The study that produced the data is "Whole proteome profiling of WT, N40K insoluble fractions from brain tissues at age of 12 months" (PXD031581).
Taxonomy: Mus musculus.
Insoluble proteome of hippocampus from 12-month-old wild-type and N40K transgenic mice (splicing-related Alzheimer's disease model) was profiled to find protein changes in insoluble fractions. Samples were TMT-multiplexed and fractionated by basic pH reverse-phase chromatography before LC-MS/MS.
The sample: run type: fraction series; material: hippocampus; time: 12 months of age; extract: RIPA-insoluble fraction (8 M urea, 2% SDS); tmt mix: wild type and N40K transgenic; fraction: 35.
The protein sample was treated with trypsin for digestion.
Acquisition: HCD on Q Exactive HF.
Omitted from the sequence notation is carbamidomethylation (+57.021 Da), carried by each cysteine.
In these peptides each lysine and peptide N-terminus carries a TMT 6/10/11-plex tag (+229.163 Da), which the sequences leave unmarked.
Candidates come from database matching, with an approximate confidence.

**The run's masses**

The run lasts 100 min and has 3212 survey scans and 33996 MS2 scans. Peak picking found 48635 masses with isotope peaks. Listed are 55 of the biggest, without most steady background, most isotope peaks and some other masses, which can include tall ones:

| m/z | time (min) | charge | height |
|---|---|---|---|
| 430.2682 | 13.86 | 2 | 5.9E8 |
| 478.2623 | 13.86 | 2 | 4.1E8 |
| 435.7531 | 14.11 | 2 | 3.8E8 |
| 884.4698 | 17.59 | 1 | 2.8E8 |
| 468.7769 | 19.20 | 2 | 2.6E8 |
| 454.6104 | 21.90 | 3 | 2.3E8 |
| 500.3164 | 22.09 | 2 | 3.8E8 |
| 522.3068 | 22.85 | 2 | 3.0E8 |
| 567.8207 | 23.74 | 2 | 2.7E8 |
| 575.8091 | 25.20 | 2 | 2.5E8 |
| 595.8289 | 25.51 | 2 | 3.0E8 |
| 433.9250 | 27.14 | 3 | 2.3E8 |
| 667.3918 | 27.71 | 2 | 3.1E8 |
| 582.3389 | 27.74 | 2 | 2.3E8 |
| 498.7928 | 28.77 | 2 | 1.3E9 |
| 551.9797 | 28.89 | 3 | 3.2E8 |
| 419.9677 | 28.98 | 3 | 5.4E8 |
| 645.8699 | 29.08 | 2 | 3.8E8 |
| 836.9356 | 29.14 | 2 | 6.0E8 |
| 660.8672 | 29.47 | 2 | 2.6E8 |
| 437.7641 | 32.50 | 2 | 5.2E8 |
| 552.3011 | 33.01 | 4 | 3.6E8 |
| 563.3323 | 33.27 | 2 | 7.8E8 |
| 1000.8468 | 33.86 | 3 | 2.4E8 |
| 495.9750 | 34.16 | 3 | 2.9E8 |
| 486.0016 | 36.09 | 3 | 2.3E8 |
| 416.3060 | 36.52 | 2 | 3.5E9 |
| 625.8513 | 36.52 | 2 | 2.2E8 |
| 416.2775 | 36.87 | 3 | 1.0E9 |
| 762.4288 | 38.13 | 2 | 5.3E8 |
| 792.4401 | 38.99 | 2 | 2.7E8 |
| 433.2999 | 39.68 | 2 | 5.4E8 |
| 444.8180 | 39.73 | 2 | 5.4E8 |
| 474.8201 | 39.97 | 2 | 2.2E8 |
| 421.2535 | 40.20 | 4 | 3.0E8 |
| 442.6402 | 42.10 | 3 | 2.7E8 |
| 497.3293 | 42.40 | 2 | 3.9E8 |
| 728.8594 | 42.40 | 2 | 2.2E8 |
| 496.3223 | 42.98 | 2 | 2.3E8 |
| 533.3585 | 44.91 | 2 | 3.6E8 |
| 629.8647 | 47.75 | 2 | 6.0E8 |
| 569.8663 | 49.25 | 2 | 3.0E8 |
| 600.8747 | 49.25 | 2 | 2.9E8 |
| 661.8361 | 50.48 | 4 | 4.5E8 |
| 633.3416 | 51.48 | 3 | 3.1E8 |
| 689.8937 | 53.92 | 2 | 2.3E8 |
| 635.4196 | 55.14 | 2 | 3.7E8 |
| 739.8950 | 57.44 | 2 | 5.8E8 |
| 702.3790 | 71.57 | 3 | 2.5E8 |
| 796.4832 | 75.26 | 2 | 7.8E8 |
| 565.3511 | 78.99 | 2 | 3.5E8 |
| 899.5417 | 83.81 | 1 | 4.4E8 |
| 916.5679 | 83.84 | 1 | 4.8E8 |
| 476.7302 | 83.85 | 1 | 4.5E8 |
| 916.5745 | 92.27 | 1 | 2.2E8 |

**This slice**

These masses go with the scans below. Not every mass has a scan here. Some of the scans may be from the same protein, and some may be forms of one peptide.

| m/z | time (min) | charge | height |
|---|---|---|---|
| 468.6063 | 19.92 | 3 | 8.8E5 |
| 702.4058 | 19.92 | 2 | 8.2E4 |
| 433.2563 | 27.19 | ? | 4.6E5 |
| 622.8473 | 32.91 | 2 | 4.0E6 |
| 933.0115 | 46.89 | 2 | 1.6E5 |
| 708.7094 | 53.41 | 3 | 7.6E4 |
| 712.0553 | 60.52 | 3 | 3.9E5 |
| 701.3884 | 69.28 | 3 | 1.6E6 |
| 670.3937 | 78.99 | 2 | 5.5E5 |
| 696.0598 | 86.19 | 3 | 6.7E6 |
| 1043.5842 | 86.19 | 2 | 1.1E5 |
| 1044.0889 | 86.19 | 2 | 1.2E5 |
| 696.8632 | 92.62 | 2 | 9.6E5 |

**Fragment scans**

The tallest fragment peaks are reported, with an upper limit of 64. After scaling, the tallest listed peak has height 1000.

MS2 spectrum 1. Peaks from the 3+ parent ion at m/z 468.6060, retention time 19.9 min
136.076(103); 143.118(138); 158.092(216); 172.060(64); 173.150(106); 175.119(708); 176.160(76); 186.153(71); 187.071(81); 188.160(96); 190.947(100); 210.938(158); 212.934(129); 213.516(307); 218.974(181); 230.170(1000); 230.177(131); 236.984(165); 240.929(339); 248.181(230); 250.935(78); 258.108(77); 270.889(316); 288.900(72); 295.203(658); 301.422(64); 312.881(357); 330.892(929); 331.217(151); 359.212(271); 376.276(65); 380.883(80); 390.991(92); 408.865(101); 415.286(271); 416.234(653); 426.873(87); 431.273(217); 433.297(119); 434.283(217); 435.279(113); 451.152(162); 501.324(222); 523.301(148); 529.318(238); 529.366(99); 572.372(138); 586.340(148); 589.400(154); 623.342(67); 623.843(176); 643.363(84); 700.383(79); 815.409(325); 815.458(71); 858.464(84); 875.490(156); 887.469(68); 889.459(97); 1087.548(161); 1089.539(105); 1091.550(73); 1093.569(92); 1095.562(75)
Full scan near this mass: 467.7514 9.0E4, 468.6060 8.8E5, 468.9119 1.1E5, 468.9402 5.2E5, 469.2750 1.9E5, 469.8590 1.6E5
Peak assignments: {"230.170": "intact tag", "175.119": "y1", "295.203": "y3(2+)", "416.234": "b2", "815.409": "b7", "359.212": "b1", "529.318": "b3", "501.324": "a3", "158.092": "y1-17", "875.490": "y7", "589.400": "y3", "331.217": "a1", "586.340": "b4", "523.301": "y9(2+)", "572.372": "y3-17", "858.464": "y7-17", "643.363": "b5", "700.383": "b6"}
Match: EGIGGGN(deam)GKR
Certainty: very high, 99%

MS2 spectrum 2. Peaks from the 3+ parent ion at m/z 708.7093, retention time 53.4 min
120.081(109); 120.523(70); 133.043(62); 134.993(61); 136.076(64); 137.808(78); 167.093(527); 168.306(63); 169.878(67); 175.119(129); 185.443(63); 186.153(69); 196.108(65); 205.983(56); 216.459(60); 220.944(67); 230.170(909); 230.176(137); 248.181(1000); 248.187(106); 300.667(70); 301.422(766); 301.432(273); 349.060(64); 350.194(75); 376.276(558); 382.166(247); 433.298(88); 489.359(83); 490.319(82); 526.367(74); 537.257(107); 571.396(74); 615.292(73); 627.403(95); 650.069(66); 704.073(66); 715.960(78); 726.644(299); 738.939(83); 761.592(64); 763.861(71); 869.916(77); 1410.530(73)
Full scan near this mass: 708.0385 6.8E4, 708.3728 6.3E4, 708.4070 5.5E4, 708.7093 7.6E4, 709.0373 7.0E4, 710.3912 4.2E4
Peak assignments: none
Match: unidentified

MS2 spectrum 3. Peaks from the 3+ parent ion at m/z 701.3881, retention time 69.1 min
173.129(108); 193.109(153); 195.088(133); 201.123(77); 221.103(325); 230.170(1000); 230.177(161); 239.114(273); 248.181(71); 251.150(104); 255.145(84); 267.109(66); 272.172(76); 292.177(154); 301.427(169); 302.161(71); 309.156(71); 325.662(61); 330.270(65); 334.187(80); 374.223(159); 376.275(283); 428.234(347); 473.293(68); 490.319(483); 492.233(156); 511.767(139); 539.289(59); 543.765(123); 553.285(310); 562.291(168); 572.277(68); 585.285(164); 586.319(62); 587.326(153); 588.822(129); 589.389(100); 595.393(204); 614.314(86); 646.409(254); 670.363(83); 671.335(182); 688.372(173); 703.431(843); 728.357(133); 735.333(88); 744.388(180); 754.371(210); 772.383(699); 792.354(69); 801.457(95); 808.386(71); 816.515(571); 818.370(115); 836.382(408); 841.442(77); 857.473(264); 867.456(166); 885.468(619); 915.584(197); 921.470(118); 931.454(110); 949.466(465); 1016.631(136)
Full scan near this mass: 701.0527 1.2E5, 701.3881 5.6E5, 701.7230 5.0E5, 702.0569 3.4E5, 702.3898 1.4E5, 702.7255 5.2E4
Peak assignments: {"230.170": "intact tag", "703.431": "y5", "772.383": "b5-64", "885.468": "b6-64", "816.515": "y6", "490.319": "y2", "949.466": "b6", "836.382": "b5", "428.234": "b2-64", "376.275": "y1", "646.409": "y4", "915.584": "y7", "671.335": "b4-64", "585.285": "b8-18(2+)", "492.233": "b2", "1016.631": "y8", "543.765": "b7(2+)", "921.470": "a6", "818.370": "b5-18", "931.454": "b6-18", "589.389": "y3", "735.333": "b4", "614.314": "b3-64", "808.386": "a5", "473.293": "y2-17"}
Match: M(ox)DWGTLHTVIGGVNK
Certainty: very high, 99%
Probable co-eluting peptide: DIETLPPNMHEPIIPR (3+, m/z 701.05): y2 272.172, b3 587.326, y5 595.393, b4 688.372, b5 801.457

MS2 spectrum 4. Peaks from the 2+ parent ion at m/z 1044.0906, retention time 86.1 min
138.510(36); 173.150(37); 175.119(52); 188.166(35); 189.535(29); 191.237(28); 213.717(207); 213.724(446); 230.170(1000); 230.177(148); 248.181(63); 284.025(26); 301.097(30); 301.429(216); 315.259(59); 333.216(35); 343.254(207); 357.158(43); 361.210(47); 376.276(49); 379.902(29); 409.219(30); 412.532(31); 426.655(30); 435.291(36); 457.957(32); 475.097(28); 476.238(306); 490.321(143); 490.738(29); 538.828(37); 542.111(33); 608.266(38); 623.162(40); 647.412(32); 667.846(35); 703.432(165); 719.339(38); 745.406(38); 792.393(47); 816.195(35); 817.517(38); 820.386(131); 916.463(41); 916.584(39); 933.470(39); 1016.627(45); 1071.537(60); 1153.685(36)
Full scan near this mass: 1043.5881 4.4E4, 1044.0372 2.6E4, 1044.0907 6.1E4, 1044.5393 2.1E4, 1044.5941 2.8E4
Peak assignments: {"230.170": "intact tag", "476.238": "b2", "703.432": "y5", "490.321": "y2", "820.386": "b5", "376.276": "y1", "792.393": "a5", "361.210": "b1", "1016.627": "y8", "933.470": "b6", "719.339": "b4", "1153.685": "y9", "333.216": "a1", "409.219": "GTLH internal"}
Match: MDWGTLHTVIGGVNK selected as M+1
Certainty: high, 90%

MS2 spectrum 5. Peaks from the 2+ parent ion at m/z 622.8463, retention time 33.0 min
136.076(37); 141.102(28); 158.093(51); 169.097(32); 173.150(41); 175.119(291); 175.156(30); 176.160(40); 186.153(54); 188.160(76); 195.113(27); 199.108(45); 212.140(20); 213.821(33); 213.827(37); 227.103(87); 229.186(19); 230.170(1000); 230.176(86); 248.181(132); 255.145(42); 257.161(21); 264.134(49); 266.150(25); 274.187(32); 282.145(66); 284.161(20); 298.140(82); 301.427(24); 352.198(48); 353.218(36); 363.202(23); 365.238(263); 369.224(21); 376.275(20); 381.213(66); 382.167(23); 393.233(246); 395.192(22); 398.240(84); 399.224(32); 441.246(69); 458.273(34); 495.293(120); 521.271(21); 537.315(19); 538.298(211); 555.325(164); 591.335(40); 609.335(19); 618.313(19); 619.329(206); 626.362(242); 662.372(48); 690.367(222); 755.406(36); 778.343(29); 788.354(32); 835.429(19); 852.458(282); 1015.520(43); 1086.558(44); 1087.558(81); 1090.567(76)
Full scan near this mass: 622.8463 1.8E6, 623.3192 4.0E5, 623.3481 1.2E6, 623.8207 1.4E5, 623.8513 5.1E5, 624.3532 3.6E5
Peak assignments: {"230.170": "intact tag", "175.119": "y1", "852.458": "y8", "365.238": "a1", "393.233": "b1", "626.362": "y6", "690.367": "b4", "538.298": "y5-17", "619.329": "b3", "555.325": "y5", "227.103": "PE internal", "298.140": "PEA internal", "441.246": "y4-17", "381.213": "PPSV internal", "282.145": "PPS internal", "158.093": "y1-17", "264.134": "PPS-18 internal", "662.372": "a4", "199.108": "PE-28 internal", "591.335": "a3", "136.076": "immonium Y", "755.406": "y7", "458.273": "y4", "274.187": "y2", "169.097": "AP internal", "141.102": "AP-28 internal", "195.113": "PP internal", "266.150": "APP internal", "395.192": "PEAP internal", "257.161": "y2-17", "284.161": "PSV internal", "835.429": "y8-17", "537.315": "y5-18", "609.335": "y6-17"}
Match: YPEAPPSVR
Certainty: very high, 99%

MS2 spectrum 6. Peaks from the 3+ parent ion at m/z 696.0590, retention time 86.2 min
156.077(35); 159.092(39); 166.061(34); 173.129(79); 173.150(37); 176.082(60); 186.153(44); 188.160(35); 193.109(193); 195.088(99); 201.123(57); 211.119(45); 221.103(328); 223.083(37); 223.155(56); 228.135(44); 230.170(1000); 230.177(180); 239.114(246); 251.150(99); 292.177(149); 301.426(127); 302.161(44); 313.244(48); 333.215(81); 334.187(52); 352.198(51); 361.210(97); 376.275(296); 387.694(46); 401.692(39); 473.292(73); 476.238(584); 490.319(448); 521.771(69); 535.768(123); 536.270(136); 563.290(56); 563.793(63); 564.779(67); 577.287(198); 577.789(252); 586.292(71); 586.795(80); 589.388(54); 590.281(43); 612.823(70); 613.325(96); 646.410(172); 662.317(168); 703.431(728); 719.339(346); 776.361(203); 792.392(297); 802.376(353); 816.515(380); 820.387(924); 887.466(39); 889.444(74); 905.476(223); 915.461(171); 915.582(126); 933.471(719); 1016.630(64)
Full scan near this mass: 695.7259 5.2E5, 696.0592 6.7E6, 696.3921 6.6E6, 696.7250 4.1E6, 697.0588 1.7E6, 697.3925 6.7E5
Compared with scan 3, this peptide measures about 15.99 Da lighter. Shared peaks include scan 3's y1, y2, y3, y4, y5, y6, y7 and y8. Shifted by that mass, divided by the ion's charge: scan 3's b2 to 476.238, b4 to 719.339, b5 to 820.387, b6 to 933.471, b7(2+) to 535.768.
Peak assignments: {"230.170": "intact tag", "820.387": "b5", "703.431": "y5", "933.471": "b6", "476.238": "b2", "490.319": "y2", "816.515": "y6", "802.376": "b5-18", "719.339": "b4", "221.103": "HT-18 internal", "792.392": "a5", "376.275": "y1", "577.789": "b8-18(2+) isotope", "239.114": "HT internal", "905.476": "a6", "577.287": "b8-18(2+)", "646.410": "y4", "915.461": "b6-18", "662.317": "b3", "536.270": "b7(2+) isotope", "915.582": "y7", "535.768": "b7(2+)", "251.150": "LH internal", "361.210": "b1", "333.215": "a1", "586.795": "b8(2+) isotope", "173.129": "TV-28 internal", "473.292": "y2-17", "586.292": "b8(2+)", "1016.630": "y8", "201.123": "TV internal", "223.155": "LH-28 internal", "589.388": "y3", "334.187": "TLH-18 internal", "352.198": "TLH internal", "211.119": "HT-28 internal", "228.135": "IGG internal", "159.092": "immonium W"}
Match: MDWGTLHTVIGGVNK
Certainty: very high, 99%

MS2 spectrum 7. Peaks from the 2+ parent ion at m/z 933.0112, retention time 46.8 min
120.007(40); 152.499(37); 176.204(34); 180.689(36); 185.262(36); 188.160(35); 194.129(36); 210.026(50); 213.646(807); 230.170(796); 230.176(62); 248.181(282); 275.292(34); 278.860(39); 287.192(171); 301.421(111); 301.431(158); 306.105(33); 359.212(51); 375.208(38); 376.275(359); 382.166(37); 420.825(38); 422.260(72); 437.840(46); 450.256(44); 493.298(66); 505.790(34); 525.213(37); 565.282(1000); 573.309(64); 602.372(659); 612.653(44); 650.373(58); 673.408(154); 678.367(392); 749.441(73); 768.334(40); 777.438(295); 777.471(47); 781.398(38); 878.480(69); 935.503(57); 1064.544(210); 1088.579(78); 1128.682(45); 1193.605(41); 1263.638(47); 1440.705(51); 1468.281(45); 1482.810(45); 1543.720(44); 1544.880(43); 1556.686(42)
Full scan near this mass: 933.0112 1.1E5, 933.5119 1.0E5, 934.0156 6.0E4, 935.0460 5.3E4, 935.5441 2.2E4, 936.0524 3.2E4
Peak assignments: {"565.282": "b3", "230.170": "intact tag", "602.372": "y3", "678.367": "b4", "376.275": "y1", "777.438": "b5", "1064.544": "b8", "287.192": "b1", "673.408": "y4", "1088.579": "y8", "749.441": "a5", "422.260": "a2", "878.480": "b6", "650.373": "a4", "935.503": "b7", "1263.638": "b10", "450.256": "b2", "781.398": "y12-17(2+)"}
Match: GYDLVTGEQAPEK
Certainty: very high, 99%

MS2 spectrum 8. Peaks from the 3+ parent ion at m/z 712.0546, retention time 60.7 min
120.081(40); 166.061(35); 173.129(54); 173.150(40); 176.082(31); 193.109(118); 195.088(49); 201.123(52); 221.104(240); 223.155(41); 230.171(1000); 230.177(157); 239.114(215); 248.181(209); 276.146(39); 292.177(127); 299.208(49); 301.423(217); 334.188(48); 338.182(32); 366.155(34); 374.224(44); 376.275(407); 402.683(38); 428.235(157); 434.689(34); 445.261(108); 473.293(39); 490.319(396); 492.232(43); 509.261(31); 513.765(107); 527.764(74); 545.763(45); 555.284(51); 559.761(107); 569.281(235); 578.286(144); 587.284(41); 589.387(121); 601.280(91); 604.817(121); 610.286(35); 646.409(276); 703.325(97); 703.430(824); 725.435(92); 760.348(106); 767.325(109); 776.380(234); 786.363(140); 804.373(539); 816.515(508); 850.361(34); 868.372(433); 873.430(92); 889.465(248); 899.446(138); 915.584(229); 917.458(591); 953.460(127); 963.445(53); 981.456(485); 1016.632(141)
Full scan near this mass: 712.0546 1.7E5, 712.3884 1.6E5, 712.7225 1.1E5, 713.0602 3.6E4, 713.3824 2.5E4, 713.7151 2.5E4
Against scan 3, the neutral mass is about 32.00 Da heavier. The peaks in common include scan 3's y1, y2, y3, y4, y5, y6, y7 and y8. Shifted by that mass, divided by the ion's charge: that scan's b4 to 767.325, b5 to 868.372, b6 to 981.456, b7(2+) to 559.761.
Peak assignments: {"230.171": "intact tag", "703.430": "y5", "917.458": "b6-64", "804.373": "b5-64", "816.515": "y6", "981.456": "b6", "868.372": "b5", "376.275": "y1", "490.319": "y2", "646.409": "y4", "221.104": "HT-18 internal", "915.584": "y7", "239.114": "HT internal", "428.235": "b2-64", "1016.632": "y8", "953.460": "a6", "589.387": "y3", "767.325": "b4", "559.761": "b7(2+)", "703.325": "b4-64", "601.280": "b8-18(2+)", "173.129": "TV-28 internal", "963.445": "b6-18", "201.123": "TV internal", "492.232": "b2", "473.293": "y2-17", "610.286": "b8(2+)", "850.361": "b5-18", "338.182": "HTV internal"}
Match: M(ox)DW(diox)GTLHTVIGGVNK
Certainty: high, 90%

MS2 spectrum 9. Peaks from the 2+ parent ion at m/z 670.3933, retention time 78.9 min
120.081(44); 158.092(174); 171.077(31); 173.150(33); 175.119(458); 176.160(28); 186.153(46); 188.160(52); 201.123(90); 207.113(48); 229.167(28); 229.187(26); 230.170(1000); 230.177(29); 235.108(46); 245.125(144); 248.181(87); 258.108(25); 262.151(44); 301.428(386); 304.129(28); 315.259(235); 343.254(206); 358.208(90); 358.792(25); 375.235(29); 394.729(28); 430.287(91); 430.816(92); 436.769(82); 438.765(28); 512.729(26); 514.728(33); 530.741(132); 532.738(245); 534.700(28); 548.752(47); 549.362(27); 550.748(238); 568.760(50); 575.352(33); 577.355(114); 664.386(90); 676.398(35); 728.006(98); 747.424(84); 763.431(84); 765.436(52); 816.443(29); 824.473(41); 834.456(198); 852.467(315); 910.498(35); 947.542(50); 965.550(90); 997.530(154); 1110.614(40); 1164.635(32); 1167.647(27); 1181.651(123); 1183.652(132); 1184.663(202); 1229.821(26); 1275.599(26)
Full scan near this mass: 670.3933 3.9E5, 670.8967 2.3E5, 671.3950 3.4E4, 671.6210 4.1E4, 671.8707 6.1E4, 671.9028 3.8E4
Peak assignments: {"230.170": "intact tag", "175.119": "y1", "852.467": "b6", "315.259": "a1", "343.254": "b1", "834.456": "b6-18", "158.092": "y1-17", "997.530": "y9", "245.125": "y2-17", "577.355": "b3", "430.287": "b2", "965.550": "b7", "201.123": "SL internal", "664.386": "b4", "358.208": "y3-17", "763.431": "y7", "747.424": "b5-18", "765.436": "b5", "947.542": "b7-18", "207.113": "SF-28 internal", "235.108": "SF internal", "120.081": "immonium F", "262.151": "y2", "824.473": "a6", "676.398": "y6", "910.498": "y8", "575.352": "y5", "375.235": "y3", "549.362": "a3"}
Match: LSFSTSLLSR
Certainty: very high, 99%

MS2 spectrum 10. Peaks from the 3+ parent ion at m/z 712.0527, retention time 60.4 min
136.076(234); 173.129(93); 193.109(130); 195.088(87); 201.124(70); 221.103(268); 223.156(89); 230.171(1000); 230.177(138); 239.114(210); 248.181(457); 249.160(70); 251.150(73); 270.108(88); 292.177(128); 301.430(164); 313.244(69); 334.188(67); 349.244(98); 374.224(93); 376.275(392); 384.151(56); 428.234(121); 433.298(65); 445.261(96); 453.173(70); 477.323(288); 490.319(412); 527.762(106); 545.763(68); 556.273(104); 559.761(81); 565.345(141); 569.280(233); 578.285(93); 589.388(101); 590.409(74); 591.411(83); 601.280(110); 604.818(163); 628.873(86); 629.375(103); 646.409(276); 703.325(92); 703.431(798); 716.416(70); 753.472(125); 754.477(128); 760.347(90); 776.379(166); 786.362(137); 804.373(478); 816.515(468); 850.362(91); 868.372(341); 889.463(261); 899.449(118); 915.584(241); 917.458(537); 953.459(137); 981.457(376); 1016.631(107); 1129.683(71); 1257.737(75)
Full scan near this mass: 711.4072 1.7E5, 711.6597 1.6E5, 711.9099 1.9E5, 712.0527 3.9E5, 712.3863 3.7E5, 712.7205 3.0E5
The same precursor as scan 8 and at about the same time. Shared peaks include that scan's y1, y2, y3, y4, y5, y6, y7 and y8.
Peak assignments: {"230.171": "intact tag", "703.431": "y5", "917.458": "b6-64", "804.373": "b5-64", "816.515": "y6", "490.319": "y2", "376.275": "y1", "981.457": "b6", "868.372": "b5", "646.409": "y4", "915.584": "y7", "953.459": "a6", "428.234": "b2-64", "601.280": "b8-18(2+)", "1016.631": "y8", "589.388": "y3", "703.325": "b4-64", "850.362": "b5-18", "559.761": "b7(2+)"}
Match: M(ox)DW(diox)GTLHTVIGGVNK
Certainty: high, 85%

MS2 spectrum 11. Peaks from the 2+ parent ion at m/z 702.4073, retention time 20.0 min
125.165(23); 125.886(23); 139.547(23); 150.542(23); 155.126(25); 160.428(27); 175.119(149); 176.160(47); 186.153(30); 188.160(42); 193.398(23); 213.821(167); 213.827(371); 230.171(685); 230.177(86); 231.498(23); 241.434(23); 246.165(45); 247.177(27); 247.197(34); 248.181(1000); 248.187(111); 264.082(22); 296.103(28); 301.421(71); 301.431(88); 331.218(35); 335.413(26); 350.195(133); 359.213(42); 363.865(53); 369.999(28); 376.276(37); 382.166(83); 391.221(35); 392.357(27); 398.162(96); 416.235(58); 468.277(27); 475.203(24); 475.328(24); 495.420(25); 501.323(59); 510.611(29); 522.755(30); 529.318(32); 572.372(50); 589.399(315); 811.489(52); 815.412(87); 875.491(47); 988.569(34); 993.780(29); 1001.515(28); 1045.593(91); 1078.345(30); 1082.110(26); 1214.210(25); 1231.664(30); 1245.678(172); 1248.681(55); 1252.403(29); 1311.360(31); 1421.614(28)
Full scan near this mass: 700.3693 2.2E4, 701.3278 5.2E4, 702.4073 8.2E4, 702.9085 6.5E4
Same neutral mass as scan 1, at another charge and at about the same time. Shared peaks include that scan's b1, b2, b3, b7, y1, y3 and y7.
Peak assignments: {"230.171": "intact tag", "589.399": "y3", "175.119": "y1", "1045.593": "y9", "815.412": "b7", "501.323": "a3", "416.235": "b2", "572.372": "y3-17", "875.491": "y7", "359.213": "b1", "331.218": "a1", "988.569": "y8", "529.318": "b3"}
Match: EGIGGGN(deam)GKR
Certainty: very high, 99%

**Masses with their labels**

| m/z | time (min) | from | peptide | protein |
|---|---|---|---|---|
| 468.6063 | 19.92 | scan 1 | EGIGGGN(deam)GKR | Ddx42 |
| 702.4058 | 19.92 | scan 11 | EGIGGGN(deam)GKR | Ddx42 |
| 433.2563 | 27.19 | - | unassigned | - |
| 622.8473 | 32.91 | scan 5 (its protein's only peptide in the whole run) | YPEAPPSVR | Ube2v1 (or a close relative) (rests on one peptide) |
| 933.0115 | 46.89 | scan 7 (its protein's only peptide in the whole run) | GYDLVTGEQAPEK | Astn2 (rests on one peptide) |
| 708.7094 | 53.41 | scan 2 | unassigned | - |
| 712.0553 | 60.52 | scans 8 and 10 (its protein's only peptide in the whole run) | M(ox)DW(diox)GTLHTVIGGVNK | Gjb6 (rests on one peptide) |
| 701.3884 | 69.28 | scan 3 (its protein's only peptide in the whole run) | M(ox)DWGTLHTVIGGVNK | Gjb6 (rests on one peptide) |
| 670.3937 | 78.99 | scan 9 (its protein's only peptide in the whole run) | LSFSTSLLSR | Mov10 (rests on one peptide) |
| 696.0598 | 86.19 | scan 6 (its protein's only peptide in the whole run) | MDWGTLHTVIGGVNK | Gjb6 (rests on one peptide) |
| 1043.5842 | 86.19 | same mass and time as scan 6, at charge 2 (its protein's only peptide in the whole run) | MDWGTLHTVIGGVNK | Gjb6 (rests on one peptide) |
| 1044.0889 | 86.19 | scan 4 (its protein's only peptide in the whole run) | MDWGTLHTVIGGVNK selected as M+1 | Gjb6 (rests on one peptide) |
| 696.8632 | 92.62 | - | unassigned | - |